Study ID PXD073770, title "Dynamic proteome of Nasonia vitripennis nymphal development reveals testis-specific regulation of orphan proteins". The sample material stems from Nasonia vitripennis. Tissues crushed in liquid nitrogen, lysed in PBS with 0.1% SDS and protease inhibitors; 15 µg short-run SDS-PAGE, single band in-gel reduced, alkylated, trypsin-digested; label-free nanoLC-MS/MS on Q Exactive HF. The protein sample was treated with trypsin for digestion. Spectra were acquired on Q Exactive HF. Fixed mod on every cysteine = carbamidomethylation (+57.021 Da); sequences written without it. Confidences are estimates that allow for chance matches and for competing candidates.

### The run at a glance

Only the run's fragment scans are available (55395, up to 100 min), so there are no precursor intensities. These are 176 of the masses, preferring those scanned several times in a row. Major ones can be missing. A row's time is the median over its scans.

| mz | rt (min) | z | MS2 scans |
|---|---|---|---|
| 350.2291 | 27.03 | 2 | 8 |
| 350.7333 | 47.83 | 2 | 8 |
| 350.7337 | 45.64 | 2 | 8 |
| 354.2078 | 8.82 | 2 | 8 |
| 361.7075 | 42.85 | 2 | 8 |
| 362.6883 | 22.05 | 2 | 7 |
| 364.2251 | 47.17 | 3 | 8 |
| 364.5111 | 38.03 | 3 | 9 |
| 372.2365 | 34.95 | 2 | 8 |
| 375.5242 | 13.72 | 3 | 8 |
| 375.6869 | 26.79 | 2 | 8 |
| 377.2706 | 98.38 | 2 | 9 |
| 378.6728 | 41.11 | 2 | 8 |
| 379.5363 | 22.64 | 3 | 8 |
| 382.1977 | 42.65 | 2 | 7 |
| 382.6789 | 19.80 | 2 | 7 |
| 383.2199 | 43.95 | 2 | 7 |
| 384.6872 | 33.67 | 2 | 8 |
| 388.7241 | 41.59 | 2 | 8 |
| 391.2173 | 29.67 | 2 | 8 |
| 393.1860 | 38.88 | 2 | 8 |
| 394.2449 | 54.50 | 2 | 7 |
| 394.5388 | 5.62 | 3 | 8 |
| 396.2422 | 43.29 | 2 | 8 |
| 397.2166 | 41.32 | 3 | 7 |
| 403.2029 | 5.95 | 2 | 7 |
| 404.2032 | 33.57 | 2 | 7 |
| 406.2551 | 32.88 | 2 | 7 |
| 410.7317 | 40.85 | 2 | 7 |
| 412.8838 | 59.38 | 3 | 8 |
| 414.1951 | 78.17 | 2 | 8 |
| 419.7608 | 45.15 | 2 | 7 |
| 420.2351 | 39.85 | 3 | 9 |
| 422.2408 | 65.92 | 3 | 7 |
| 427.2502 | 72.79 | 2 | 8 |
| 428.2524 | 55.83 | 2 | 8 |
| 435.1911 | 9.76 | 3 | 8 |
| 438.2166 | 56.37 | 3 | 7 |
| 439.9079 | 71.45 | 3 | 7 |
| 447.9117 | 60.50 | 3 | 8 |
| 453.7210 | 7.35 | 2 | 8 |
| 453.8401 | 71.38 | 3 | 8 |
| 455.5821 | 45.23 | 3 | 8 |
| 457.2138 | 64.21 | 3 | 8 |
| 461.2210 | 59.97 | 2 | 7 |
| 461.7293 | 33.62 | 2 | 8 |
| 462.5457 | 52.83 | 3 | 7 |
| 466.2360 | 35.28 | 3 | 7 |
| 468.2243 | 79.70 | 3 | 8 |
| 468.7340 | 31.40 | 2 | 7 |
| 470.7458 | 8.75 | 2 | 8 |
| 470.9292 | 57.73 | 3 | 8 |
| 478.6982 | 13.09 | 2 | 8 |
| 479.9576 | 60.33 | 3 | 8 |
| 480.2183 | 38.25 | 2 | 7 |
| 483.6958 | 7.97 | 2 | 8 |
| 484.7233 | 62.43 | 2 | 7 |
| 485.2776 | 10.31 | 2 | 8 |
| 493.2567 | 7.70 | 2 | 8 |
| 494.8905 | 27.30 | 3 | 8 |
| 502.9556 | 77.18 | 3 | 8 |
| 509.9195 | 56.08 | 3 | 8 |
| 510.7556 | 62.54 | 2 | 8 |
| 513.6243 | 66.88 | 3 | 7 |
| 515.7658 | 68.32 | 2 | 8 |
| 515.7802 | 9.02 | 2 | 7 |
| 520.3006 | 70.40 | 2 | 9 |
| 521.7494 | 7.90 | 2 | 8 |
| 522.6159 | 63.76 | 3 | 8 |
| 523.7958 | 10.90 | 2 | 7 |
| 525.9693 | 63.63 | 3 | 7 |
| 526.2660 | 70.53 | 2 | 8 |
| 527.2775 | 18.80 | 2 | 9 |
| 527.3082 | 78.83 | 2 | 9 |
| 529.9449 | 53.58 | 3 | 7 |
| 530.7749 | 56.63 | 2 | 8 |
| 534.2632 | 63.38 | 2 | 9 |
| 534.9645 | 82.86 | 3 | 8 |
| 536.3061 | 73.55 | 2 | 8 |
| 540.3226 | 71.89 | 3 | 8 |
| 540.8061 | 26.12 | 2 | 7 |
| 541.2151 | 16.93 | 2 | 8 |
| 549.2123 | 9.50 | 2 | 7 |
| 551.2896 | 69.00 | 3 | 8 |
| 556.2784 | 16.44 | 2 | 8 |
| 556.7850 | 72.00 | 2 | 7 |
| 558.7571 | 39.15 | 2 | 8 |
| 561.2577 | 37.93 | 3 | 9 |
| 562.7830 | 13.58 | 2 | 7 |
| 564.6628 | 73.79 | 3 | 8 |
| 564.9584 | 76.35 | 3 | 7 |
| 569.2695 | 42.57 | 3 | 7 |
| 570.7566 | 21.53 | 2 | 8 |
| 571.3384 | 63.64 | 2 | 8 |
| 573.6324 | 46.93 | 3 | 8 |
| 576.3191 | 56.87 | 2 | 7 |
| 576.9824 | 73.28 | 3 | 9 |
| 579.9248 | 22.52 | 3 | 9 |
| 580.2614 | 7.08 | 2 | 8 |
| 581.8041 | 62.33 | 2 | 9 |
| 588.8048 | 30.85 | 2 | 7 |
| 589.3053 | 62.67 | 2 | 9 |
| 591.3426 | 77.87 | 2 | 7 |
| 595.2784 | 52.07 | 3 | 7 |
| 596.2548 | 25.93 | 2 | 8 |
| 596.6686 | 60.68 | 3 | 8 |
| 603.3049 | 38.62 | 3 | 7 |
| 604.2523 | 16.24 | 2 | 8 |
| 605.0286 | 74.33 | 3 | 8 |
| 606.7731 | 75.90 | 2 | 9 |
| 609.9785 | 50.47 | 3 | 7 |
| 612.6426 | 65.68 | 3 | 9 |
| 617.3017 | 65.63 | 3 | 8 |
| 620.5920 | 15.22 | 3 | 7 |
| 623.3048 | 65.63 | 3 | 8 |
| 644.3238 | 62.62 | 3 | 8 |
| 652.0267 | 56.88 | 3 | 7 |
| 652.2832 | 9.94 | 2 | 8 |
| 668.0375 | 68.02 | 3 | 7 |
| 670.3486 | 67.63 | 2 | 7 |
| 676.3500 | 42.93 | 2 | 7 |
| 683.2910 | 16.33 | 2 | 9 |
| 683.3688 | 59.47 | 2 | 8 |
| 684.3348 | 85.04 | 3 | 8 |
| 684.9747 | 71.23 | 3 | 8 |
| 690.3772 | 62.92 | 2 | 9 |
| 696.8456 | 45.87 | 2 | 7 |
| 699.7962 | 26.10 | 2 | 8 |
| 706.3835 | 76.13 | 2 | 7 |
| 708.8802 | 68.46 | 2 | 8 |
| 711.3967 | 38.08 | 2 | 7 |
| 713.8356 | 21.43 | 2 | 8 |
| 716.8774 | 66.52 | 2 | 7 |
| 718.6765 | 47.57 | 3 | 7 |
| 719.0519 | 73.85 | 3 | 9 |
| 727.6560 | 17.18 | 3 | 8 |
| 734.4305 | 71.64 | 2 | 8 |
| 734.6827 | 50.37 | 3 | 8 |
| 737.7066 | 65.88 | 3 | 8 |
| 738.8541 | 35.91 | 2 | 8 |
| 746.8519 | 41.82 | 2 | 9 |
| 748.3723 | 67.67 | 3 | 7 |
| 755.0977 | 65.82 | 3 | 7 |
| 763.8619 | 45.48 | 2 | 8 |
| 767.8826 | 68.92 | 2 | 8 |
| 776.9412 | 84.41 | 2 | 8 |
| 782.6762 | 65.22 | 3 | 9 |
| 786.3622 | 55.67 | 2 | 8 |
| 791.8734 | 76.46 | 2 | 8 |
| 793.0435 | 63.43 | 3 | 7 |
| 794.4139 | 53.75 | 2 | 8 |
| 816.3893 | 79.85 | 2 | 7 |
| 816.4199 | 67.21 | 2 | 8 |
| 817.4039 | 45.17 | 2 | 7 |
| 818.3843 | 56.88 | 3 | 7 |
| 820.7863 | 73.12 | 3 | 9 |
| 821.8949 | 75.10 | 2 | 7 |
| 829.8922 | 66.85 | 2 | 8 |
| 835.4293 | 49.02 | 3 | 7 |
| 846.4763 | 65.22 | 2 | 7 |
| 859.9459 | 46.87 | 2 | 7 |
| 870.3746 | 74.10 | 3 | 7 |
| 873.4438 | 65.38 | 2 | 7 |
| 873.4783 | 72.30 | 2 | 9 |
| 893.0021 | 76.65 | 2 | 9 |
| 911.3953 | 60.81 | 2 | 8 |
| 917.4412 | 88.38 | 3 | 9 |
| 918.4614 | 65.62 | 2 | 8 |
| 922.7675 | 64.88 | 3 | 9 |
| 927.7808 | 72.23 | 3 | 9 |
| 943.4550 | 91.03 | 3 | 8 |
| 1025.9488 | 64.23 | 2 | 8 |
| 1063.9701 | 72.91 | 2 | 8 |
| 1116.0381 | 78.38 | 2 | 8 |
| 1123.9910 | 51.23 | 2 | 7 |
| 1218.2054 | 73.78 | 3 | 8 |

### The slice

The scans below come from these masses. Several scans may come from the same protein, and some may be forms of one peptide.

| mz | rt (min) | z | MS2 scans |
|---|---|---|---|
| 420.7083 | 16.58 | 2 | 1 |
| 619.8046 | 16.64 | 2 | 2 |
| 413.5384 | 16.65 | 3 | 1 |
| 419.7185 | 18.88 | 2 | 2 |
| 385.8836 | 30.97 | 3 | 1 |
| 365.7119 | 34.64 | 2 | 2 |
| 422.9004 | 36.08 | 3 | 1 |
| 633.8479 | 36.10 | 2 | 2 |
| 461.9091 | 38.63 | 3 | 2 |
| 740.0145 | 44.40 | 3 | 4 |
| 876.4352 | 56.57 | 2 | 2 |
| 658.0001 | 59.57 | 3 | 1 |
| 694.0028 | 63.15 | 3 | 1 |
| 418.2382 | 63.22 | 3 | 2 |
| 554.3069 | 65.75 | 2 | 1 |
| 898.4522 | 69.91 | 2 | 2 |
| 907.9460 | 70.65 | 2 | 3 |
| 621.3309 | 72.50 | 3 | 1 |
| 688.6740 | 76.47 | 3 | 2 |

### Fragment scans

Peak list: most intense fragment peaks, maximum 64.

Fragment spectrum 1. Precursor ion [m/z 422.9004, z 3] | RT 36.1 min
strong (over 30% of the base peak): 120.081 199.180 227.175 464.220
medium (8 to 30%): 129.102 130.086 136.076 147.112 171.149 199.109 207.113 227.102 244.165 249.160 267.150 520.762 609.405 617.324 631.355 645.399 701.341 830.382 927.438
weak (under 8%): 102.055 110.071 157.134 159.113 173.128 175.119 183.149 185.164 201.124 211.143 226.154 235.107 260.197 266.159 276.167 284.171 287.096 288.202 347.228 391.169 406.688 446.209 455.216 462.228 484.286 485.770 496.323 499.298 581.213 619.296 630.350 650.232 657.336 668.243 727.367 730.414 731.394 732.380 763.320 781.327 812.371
Shortlist:
  IILPEGCHSIK [0.99]
Annotated peaks: 147.11: y1; 260.20: y2; 347.23: y3; 484.29: y4; 701.34: y6; 830.38: y7; 927.44: y8; 464.22: y8 2+; 520.76: y9 2+; 227.18: b2; 129.10: y1-H2O; 130.09: y1-NH3; 812.37: y7-H2O; 406.69: y7-H2O 2+; 455.22: y8-H2O 2+; 199.18: a2; 173.13: int(SI-CO); 183.15: int(LP-CO); 199.11: int(PE-CO); 201.12: int(SI); 211.14: int(LP); 227.10: int(PE); 581.21: int(PEGCH); 668.24: int(PEGCHS); 102.06: E immonium; 110.07: H immonium

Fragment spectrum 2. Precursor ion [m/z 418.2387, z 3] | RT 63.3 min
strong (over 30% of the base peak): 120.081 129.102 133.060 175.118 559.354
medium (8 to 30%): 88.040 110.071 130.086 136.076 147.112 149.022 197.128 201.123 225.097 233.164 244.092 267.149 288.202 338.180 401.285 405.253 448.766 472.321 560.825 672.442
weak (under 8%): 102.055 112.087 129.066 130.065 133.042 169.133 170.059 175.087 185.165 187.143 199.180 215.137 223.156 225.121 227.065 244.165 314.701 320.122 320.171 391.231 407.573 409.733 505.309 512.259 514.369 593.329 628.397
Shortlist:
  DQLSHISALLR [0.99]
Annotated peaks: 175.12: y1; 288.20: y2; 401.29: y3; 472.32: y4; 559.35: y5; 672.44: y6; 405.25: y7 2+; 448.77: y8 2+; 505.31: y9 2+; 244.09: b2; 560.83: y10-NH3 2+; 227.07: b2-NH3; 88.04: a1; 201.12: int(LS); 225.10: int(SH); 320.17: int(LSH-H2O); 338.18: int(LSH); 110.07: H immonium; 112.09: R-NH3 immonium

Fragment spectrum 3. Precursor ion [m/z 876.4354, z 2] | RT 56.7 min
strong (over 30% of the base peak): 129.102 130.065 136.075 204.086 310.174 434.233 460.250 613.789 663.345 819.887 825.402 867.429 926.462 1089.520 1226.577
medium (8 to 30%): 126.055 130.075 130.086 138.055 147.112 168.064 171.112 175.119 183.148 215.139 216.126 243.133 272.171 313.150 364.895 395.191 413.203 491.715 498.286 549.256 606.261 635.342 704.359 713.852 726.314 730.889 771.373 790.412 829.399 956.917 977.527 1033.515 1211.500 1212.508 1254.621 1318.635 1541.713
Shortlist:
  LPDSLHYTYLDTTGR [0.99]
Annotated peaks: 175.12: y1; 434.23: y4; 549.26: y5; 825.40: y7; 926.46: y8; 1089.52: y9; 1226.58: y10; 613.79: y10 2+; 713.85: y12 2+; 1541.71: y13; 771.37: y13 2+; 819.89: y14 2+; 413.20: b4; 663.35: b6; 1318.64: b11; 395.19: b4-H2O; 183.15: a2; 867.43: precursor-H2O 2+; 136.08: Y immonium

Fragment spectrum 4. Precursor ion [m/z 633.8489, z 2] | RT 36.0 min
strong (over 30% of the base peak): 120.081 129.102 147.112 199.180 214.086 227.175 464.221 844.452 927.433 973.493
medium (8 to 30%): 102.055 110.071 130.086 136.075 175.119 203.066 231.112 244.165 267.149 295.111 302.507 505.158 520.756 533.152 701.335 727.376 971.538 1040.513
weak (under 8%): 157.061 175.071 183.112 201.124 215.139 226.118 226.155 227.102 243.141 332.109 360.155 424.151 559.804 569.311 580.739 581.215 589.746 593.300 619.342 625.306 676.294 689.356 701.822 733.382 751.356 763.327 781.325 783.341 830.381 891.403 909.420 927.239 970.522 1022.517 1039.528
The same neutral mass as scan 1, in a different charge state and at about the same time. Recurring here: scan 1's b2, y1, y6, y7, y8, y8 2+ and y9 2+.
Shortlist:
  IILPEGCHSIK [0.99]
Annotated peaks: 147.11: y1; 701.34: y6; 830.38: y7; 927.43: y8; 464.22: y8 2+; 1040.51: y9; 520.76: y9 2+; 227.18: b2; 129.10: y1-H2O; 130.09: y1-NH3; 909.42: y8-H2O; 1022.52: y9-H2O; 199.18: a2; 183.11: int(SI-H2O); 201.12: int(SI); 227.10: int(PE); 581.22: int(PEGCH); 102.06: E immonium; 110.07: H immonium
Looks chimeric with: FM[Oxidation]EPQTETIR/2 at m/z 634.30, with 175.12: y1; 295.11: b2; 424.15: b3; 619.34: y5; 844.45: y7; 973.49: y8

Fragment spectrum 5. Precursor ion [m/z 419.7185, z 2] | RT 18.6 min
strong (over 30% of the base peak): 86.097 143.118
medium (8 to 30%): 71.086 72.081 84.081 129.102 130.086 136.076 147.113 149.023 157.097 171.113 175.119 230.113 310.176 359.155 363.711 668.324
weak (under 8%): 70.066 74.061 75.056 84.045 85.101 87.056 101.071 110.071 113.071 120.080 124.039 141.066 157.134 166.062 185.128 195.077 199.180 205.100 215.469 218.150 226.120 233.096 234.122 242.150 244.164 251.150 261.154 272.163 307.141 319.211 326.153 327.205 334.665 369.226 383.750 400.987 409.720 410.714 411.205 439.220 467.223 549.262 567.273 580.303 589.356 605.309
Shortlist:
  GITQEYK [0.99]
Annotated peaks: 147.11: y1; 310.18: y2; 439.22: y3; 567.27: y4; 668.32: y5; 334.67: y5 2+; 171.11: b2; 272.16: b3; 129.10: y1-H2O; 130.09: y1-NH3; 549.26: y4-H2O; 326.15: y5-NH3 2+; 143.12: a2; 244.16: a3; 410.71: precursor-H2O 2+; 411.21: precursor-NH3 2+; 230.11: int(TQ); 359.16: int(TQE); 74.06: T immonium; 84.05: E-H2O immonium; 84.08: K-NH3 immonium; 86.10: L/I immonium; 101.07: Q immonium; 136.08: Y immonium

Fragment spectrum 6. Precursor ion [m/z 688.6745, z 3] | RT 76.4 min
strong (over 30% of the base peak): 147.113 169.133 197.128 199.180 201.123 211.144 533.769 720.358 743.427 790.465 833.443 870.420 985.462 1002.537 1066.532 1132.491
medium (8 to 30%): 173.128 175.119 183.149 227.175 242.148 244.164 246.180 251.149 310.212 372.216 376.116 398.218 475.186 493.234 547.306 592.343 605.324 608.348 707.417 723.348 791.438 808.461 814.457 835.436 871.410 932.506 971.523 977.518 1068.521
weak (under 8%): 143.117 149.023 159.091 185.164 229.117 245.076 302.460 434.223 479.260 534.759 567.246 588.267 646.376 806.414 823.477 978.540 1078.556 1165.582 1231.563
Shortlist:
  LIDHIYDDM[Oxidation]VIDEMVVK [0.99]
Annotated peaks: 147.11: y1; 246.18: y2; 173.13: y3 2+; 720.36: y6; 833.44: y7; 932.51: y8; 227.18: b2; 479.26: b4; 592.34: b5; 985.46: b8; 493.23: b8 2+; 1132.49: b9; 1231.56: b10; 199.18: a2; 376.12: int(DEM); 475.19: int(DEMV)

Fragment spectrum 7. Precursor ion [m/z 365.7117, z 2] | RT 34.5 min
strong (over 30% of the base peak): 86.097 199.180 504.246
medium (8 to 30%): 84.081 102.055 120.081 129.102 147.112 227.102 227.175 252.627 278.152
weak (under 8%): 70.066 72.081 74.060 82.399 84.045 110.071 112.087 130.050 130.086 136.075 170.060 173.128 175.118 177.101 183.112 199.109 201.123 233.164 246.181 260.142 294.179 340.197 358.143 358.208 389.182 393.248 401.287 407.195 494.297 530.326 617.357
Shortlist: no peptide assigned

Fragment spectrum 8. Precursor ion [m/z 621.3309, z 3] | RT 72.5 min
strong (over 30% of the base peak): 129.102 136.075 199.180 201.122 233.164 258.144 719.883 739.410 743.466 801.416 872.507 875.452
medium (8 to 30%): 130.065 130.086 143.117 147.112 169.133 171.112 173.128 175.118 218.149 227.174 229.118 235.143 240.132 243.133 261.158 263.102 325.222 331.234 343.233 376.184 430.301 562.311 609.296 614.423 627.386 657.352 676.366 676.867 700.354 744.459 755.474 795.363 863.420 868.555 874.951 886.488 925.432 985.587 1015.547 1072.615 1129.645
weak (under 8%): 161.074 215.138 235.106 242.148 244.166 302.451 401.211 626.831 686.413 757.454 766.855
Shortlist:
  LFYSVELRDPLQPER [0.99]
Annotated peaks: 175.12: y1; 401.21: y3; 739.41: y6; 562.31: y9 2+; 626.83: y10 2+; 676.37: y11 2+; 719.88: y12 2+; 801.42: y13 2+; 874.95: y14 2+; 261.16: b2; 233.16: a2; 136.08: Y immonium; 676.87: y11 2+ isotope; 875.45: y14 2+ isotope

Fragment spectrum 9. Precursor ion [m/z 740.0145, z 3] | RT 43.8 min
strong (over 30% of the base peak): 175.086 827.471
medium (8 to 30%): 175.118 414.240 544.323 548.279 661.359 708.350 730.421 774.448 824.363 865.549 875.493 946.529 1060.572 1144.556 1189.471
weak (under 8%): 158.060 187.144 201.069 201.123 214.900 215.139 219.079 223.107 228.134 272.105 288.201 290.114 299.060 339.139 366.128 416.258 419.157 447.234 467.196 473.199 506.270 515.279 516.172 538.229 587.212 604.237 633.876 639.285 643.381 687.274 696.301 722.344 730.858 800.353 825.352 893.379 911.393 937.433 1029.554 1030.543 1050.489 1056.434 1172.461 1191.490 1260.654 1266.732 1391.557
Shortlist: unassigned

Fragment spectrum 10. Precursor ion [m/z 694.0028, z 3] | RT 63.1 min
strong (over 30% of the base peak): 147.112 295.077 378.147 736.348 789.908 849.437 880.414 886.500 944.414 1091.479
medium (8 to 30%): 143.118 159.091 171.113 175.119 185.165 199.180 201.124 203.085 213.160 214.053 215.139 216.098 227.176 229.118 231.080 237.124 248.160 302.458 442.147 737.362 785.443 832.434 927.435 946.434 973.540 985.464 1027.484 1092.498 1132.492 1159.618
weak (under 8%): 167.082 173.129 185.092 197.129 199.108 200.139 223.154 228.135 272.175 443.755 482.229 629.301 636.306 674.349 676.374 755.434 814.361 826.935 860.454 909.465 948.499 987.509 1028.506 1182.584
Compared with scan 6, the neutral mass is about 15.98 Da heavier. Recurring here: that scan's b2, b8, b9, y1 and y3 2+. Shifted by that mass: scan 6's y6 to 736.35, y7 to 849.44, y8 to 948.50.
Shortlist:
  LIDHIYDDM[Oxidation]VIDEM[Oxidation]VVK [0.90]
Annotated peaks: 147.11: y1; 173.13: y3 2+; 736.35: y6; 849.44: y7; 948.50: y8; 927.44: y15 2+; 227.18: b2; 985.46: b8; 1132.49: b9; 785.44: y7-CH4SO; 199.18: a2

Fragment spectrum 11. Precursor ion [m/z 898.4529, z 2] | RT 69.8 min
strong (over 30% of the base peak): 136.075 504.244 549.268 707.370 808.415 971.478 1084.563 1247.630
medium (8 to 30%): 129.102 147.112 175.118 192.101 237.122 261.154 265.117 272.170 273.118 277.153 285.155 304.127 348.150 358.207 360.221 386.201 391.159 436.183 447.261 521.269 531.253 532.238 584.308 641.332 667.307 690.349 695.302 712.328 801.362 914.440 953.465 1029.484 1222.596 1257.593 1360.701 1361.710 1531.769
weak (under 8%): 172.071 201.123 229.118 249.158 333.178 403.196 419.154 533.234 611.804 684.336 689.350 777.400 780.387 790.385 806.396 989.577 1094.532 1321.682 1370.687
Shortlist:
  YTGNLYLYTPYSVNK [0.99]
Annotated peaks: 147.11: y1; 261.15: y2; 360.22: y3; 447.26: y4; 707.37: y6; 808.42: y7; 971.48: y8; 1084.56: y9; 1247.63: y10; 1360.70: y11; 1531.77: y13; 265.12: b2; 436.18: b4; 549.27: b5; 712.33: b6; 129.10: y1-H2O; 689.35: y6-H2O; 690.35: y6-NH3; 953.47: y8-H2O; 304.13: b3-H2O; 419.15: b4-NH3; 531.25: b5-H2O; 532.24: b5-NH3; 695.30: b6-NH3; 237.12: a2; 521.27: a5; 684.34: a6; 172.07: int(GN); 249.16: int(LY-CO); 273.12: int(TGN); 277.15: int(LY); 285.16: int(GNL); 386.20: int(TGNL); 136.08: Y immonium; 1361.71: y11 isotope

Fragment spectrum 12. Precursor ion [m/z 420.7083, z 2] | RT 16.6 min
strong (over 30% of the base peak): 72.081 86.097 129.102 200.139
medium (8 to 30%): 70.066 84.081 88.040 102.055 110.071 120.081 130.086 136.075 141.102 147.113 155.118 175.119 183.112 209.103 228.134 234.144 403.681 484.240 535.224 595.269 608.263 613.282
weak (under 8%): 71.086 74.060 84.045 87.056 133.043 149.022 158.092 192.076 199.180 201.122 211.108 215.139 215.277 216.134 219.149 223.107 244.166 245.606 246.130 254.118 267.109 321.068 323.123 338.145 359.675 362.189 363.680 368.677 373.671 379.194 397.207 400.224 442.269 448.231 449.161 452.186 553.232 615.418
Shortlist:
  NIESYSK [0.90]
Annotated peaks: 147.11: y1; 234.14: y2; 397.21: y3; 484.24: y4; 613.28: y5; 228.13: b2; 129.10: y1-H2O; 130.09: y1-NH3; 216.13: y2-H2O; 379.19: y3-H2O; 595.27: y5-H2O; 211.11: b2-NH3; 87.06: a1; 200.14: a2; 84.05: E-H2O immonium; 84.08: K-NH3 immonium; 86.10: L/I immonium; 102.06: E immonium; 136.08: Y immonium

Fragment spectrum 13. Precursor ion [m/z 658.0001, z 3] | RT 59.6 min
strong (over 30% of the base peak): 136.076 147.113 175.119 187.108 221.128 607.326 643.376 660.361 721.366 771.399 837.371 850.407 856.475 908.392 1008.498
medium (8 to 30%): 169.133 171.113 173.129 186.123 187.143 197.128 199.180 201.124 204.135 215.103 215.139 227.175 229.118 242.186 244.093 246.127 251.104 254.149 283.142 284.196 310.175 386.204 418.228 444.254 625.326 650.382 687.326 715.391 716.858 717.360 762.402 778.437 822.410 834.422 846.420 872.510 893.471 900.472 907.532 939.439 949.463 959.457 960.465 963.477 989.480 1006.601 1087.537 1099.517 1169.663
Shortlist:
  RVTSYNELDDQLNYLK picked at isotope +1 [0.99]
Annotated peaks: 147.11: y1; 650.38: y5; 778.44: y6; 893.47: y7; 1008.50: y8; 444.25: b4; 607.33: b5; 721.37: b6; 850.41: b7; 963.48: b8; 242.19: y2-H2O; 822.41: a7; 136.08: Y immonium

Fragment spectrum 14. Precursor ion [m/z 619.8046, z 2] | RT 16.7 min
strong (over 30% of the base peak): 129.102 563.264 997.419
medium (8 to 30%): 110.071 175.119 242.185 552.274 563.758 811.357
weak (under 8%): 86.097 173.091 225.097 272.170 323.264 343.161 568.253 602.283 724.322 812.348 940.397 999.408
Shortlist:
  LKGESGDVYDR [0.99]
Annotated peaks: 175.12: y1; 552.27: y4; 724.32: y6; 811.36: y7; 940.40: y8; 997.42: y9; 563.26: y10 2+; 242.19: b2; 86.10: L/I immonium

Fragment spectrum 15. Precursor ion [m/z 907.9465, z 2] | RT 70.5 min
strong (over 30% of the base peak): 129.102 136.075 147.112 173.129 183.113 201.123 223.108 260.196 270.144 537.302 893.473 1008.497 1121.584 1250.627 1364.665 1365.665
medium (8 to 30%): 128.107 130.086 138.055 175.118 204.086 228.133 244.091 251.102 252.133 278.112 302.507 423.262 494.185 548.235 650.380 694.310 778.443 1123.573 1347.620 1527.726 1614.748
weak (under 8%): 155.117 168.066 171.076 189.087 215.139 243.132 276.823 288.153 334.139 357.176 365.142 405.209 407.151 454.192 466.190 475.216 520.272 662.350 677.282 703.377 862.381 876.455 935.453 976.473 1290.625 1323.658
Shortlist:
  VTSYNELDDQLNYLK [0.99]
Annotated peaks: 147.11: y1; 260.20: y2; 423.26: y3; 537.30: y4; 650.38: y5; 778.44: y6; 893.47: y7; 1008.50: y8; 1121.58: y9; 1250.63: y10; 1364.67: y11; 1527.73: y12; 1614.75: y13; 201.12: b2; 288.15: b3; 694.31: b6; 129.10: y1-H2O; 130.09: y1-NH3; 520.27: y4-NH3; 876.46: y7-NH3; 1347.62: y11-NH3; 183.11: b2-H2O; 270.14: b3-H2O; 548.24: b5-NH3; 677.28: b6-NH3; 173.13: a2; 171.08: int(TS-H2O); 189.09: int(TS); 215.14: int(EL-CO); 223.11: int(SY-CO); 228.13: int(LN); 243.13: int(EL); 244.09: int(NE); 251.10: int(SY); 278.11: int(YN); 357.18: int(NEL); 365.14: int(SYN); 466.19: int(TSYN); 494.19: int(SYNE); 136.08: Y immonium; 1365.67: y11 isotope

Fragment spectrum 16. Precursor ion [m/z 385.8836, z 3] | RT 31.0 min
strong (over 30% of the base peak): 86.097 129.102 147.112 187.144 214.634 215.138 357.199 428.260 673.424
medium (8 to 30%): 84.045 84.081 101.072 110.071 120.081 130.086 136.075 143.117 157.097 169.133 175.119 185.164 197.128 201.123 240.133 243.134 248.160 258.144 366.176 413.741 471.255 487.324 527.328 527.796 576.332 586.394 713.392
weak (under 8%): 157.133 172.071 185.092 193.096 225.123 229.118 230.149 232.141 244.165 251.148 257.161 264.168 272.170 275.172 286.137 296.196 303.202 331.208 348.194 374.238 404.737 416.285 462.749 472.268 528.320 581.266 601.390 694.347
Shortlist:
  TIDLHSQITK [0.99]
Annotated peaks: 147.11: y1; 248.16: y2; 576.33: y5; 713.39: y6; 357.20: y6 2+; 413.74: y7 2+; 471.26: y8 2+; 527.80: y9 2+; 215.14: b2; 129.10: y1-H2O; 130.09: y1-NH3; 230.15: y2-H2O; 348.19: y6-H2O 2+; 404.74: y7-H2O 2+; 197.13: b2-H2O; 187.14: a2; 201.12: int(ID-CO); 229.12: int(ID); 251.15: int(LH); 366.18: int(DLH); 84.05: Q-NH3 immonium; 84.08: K-NH3 immonium; 86.10: L/I immonium; 101.07: Q immonium; 110.07: H immonium

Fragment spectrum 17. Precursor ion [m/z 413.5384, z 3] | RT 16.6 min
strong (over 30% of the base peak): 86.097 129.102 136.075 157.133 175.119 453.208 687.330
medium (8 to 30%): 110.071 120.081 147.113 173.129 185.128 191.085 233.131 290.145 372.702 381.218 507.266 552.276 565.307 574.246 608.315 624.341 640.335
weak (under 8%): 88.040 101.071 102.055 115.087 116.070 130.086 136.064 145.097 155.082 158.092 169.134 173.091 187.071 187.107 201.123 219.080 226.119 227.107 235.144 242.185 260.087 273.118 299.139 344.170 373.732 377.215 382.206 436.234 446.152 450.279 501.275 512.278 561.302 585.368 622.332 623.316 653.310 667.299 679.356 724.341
The same neutral mass as scan 14, at another charge and at about the same time. Shared peaks include scan 14's b2, y1 and y4.
Shortlist:
  LKGESGDVYDR [0.98]
Annotated peaks: 175.12: y1; 290.15: y2; 453.21: y3; 227.11: y3 2+; 552.28: y4; 667.30: y5; 242.19: b2; 687.33: b7; 344.17: b7 2+; 158.09: y1-NH3; 273.12: y2-NH3; 187.07: int(GE); 260.09: int(SGD); 86.10: L/I immonium; 88.04: D immonium; 102.06: E immonium; 136.08: Y immonium

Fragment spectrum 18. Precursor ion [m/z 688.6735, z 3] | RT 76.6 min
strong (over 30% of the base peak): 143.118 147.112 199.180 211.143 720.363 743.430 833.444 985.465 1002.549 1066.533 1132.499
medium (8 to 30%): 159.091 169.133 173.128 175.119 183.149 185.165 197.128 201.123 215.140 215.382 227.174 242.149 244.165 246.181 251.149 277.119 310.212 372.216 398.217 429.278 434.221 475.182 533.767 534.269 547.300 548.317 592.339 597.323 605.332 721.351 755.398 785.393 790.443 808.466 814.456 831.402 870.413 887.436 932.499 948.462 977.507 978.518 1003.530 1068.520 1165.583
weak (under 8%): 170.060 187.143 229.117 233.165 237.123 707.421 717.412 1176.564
Same precursor as scan 6 and at about the same time. Recurring here: that scan's b8, b9, y1, y2, y3 2+, y6, y7 and y8.
Shortlist:
  LIDHIYDDM[Oxidation]VIDEMVVK [0.99]
Annotated peaks: 147.11: y1; 246.18: y2; 173.13: y3 2+; 605.33: y5; 720.36: y6; 833.44: y7; 932.50: y8; 227.17: b2; 592.34: b5; 755.40: b6; 985.47: b8; 1132.50: b9; 1176.56: y10-H2O; 721.35: b12-H2O 2+; 199.18: a2; 475.18: int(DEMV)

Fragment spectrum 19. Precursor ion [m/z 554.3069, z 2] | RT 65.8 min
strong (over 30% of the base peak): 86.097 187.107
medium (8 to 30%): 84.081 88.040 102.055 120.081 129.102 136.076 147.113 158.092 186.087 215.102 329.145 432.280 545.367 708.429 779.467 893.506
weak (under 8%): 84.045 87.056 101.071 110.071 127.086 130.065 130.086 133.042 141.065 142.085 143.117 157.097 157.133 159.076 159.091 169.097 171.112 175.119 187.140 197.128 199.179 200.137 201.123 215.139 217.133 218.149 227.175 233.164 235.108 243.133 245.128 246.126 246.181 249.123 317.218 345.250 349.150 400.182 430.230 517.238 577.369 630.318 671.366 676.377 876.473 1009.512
Shortlist:
  DVNAYLSVVK [0.99]
Annotated peaks: 147.11: y1; 246.18: y2; 345.25: y3; 432.28: y4; 545.37: y5; 708.43: y6; 779.47: y7; 893.51: y8; 215.10: b2; 329.15: b3; 400.18: b4; 129.10: y1-H2O; 130.09: y1-NH3; 876.47: y8-NH3; 88.04: a1; 187.11: a2; 158.09: int(NA-CO); 186.09: int(NA); 201.12: int(LS); 235.11: int(AY); 349.15: int(NAY); 84.08: K-NH3 immonium; 86.10: L/I immonium; 87.06: N immonium; 136.08: Y immonium

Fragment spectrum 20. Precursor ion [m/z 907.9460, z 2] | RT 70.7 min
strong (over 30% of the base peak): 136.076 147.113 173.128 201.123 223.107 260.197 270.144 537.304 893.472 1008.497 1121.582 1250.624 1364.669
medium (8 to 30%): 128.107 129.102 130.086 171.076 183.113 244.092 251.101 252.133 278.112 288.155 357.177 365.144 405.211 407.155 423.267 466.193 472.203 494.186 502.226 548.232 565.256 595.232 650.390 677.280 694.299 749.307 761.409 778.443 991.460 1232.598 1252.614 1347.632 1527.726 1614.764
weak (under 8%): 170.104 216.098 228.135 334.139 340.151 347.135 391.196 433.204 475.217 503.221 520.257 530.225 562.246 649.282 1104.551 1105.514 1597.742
The same precursor as scan 15 and at about the same time. Shared peaks include scan 15's y6, y7, y8, y9, y10, y11, y12 and y13.
Shortlist:
  VTSYNELDDQLNYLK [0.99]
Annotated peaks: 147.11: y1; 260.20: y2; 537.30: y4; 650.39: y5; 778.44: y6; 893.47: y7; 1008.50: y8; 1121.58: y9; 1250.62: y10; 1364.67: y11; 1527.73: y12; 1614.76: y13; 201.12: b2; 288.16: b3; 565.26: b5; 694.30: b6; 129.10: y1-H2O; 130.09: y1-NH3; 1104.55: y9-NH3; 1347.63: y11-NH3; 1597.74: y13-NH3; 183.11: b2-H2O; 270.14: b3-H2O; 433.20: b4-H2O; 548.23: b5-NH3; 677.28: b6-NH3; 173.13: a2; 216.10: int(NE-CO); 223.11: int(SY-CO); 228.14: int(LN); 244.09: int(NE); 251.10: int(SY); 278.11: int(YN); 347.14: int(SYN-H2O); 357.18: int(NEL); 365.14: int(SYN); 391.20: int(LNY); 407.16: int(YNE); 466.19: int(TSYN); 472.20: int(NELD); 494.19: int(SYNE); 136.08: Y immonium

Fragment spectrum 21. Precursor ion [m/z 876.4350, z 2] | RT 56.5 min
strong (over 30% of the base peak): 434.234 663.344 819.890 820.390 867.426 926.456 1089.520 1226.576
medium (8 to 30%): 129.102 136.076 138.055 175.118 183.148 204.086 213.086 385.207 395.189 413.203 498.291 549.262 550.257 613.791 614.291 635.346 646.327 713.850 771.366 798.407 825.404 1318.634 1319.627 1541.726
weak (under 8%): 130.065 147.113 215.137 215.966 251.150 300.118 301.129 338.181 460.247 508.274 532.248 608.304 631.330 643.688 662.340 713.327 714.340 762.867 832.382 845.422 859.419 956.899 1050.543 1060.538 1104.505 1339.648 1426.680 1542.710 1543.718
Same precursor as scan 3 and at about the same time. The peaks in common include scan 3's y8, y9, y10, y10 2+, y12 2+, y13, y13 2+ and y14 2+.
Shortlist:
  LPDSLHYTYLDTTGR [0.99]
Annotated peaks: 175.12: y1; 434.23: y4; 549.26: y5; 662.34: y6; 825.40: y7; 926.46: y8; 1089.52: y9; 1226.58: y10; 613.79: y10 2+; 1339.65: y11; 1426.68: y12; 713.85: y12 2+; 1541.73: y13; 771.37: y13 2+; 819.89: y14 2+; 413.20: b4; 663.34: b6; 1318.63: b11; 395.19: b4-H2O; 508.27: b5-H2O; 183.15: a2; 385.21: a4; 635.35: a6; 867.43: precursor-H2O 2+; 213.09: int(PD); 251.15: int(LH); 300.12: int(PDS); 301.13: int(HY); 338.18: int(SLH); 550.26: int(PDSLH); 713.33: int(PDSLHY); 136.08: Y immonium; 614.29: y10 2+ isotope; 820.39: y14 2+ isotope; 1319.63: b11 isotope

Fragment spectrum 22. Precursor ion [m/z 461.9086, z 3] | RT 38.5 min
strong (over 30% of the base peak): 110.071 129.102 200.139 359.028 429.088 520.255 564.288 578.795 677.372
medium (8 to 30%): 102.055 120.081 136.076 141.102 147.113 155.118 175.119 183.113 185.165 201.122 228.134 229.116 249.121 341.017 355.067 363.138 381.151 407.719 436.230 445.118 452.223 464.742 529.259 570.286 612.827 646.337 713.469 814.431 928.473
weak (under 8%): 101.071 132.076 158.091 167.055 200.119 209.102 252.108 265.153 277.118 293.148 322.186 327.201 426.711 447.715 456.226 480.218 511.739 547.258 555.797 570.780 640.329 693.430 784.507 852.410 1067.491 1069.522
Shortlist:
  NLVENHIQNFR [0.99]
Annotated peaks: 175.12: y1; 322.19: y2; 436.23: y3; 564.29: y4; 677.37: y5; 814.43: y6; 407.72: y6 2+; 928.47: y7; 464.74: y7 2+; 529.26: y8 2+; 578.80: y9 2+; 228.13: b2; 327.20: b3; 570.29: b5; 158.09: y1-NH3; 547.26: y4-NH3; 520.26: y8-H2O 2+; 200.14: a2; 201.12: int(VE-CO); 229.12: int(VE); 252.11: int(NH); 363.14: int(ENH-H2O); 381.15: int(ENH); 480.22: int(VENH); 101.07: Q immonium; 102.06: E immonium; 110.07: H immonium; 120.08: F immonium

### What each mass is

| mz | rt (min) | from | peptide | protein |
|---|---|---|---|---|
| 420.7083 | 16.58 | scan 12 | NIESYSK | Dolichyl-diphosphooligosaccharide--protein glycosyltransferase subunit 1 (A0A7M7J4Z7) |
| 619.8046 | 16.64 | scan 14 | LKGESGDVYDR | Dolichyl-diphosphooligosaccharide--protein glycosyltransferase subunit 1 (A0A7M7J4Z7) |
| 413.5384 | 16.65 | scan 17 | LKGESGDVYDR | Dolichyl-diphosphooligosaccharide--protein glycosyltransferase subunit 1 (A0A7M7J4Z7) |
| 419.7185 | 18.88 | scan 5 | GITQEYK | Dolichyl-diphosphooligosaccharide--protein glycosyltransferase subunit 1 (A0A7M7J4Z7) |
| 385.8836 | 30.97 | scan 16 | TIDLHSQITK | Dolichyl-diphosphooligosaccharide--protein glycosyltransferase subunit 1 (A0A7M7J4Z7) |
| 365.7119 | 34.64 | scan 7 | unknown | - |
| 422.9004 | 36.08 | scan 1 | IILPEGCHSIK | Dolichyl-diphosphooligosaccharide--protein glycosyltransferase subunit 1 (A0A7M7J4Z7) |
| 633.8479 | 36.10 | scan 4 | IILPEGCHSIK | Dolichyl-diphosphooligosaccharide--protein glycosyltransferase subunit 1 (A0A7M7J4Z7) |
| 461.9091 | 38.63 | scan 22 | NLVENHIQNFR | Dolichyl-diphosphooligosaccharide--protein glycosyltransferase subunit 1 (A0A7M7J4Z7) |
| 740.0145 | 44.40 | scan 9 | unknown | - |
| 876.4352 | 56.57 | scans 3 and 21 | LPDSLHYTYLDTTGR | Dolichyl-diphosphooligosaccharide--protein glycosyltransferase subunit 1 (A0A7M7J4Z7) |
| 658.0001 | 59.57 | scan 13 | RVTSYNELDDQLNYLK picked at isotope +1 | Dolichyl-diphosphooligosaccharide--protein glycosyltransferase subunit 1 (A0A7M7J4Z7) |
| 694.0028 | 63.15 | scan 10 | LIDHIYDDM[Oxidation]VIDEM[Oxidation]VVK | Dolichyl-diphosphooligosaccharide--protein glycosyltransferase subunit 1 (A0A7M7J4Z7) |
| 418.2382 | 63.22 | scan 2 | DQLSHISALLR | Dolichyl-diphosphooligosaccharide--protein glycosyltransferase subunit 1 (A0A7M7J4Z7) |
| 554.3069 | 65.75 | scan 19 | DVNAYLSVVK | Dolichyl-diphosphooligosaccharide--protein glycosyltransferase subunit 1 (A0A7M7J4Z7) |
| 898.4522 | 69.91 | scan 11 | YTGNLYLYTPYSVNK | Dolichyl-diphosphooligosaccharide--protein glycosyltransferase subunit 1 (A0A7M7J4Z7) |
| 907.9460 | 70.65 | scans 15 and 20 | VTSYNELDDQLNYLK | Dolichyl-diphosphooligosaccharide--protein glycosyltransferase subunit 1 (A0A7M7J4Z7) |
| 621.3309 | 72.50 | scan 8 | LFYSVELRDPLQPER | Dolichyl-diphosphooligosaccharide--protein glycosyltransferase subunit 1 (A0A7M7J4Z7) |
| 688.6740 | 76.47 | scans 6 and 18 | LIDHIYDDM[Oxidation]VIDEMVVK | Dolichyl-diphosphooligosaccharide--protein glycosyltransferase subunit 1 (A0A7M7J4Z7) |

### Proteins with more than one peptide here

- Scans 1, 2, 3, 4, 5, 6, 8, 10, 11, 12, 13, 14, 15, 16, 17, 18, 19, 20, 21 and 22: 14 peptides of Dolichyl-diphosphooligosaccharide--protein glycosyltransferase subunit 1 (100116460, A0A7M7J4Z7). These scans cover residues 34-43, 71-81, 106-120, 151-165, 176-182, 350-377, 387-401, 410-420, 484-499, 503-519 and 532-542 of its 604 residues.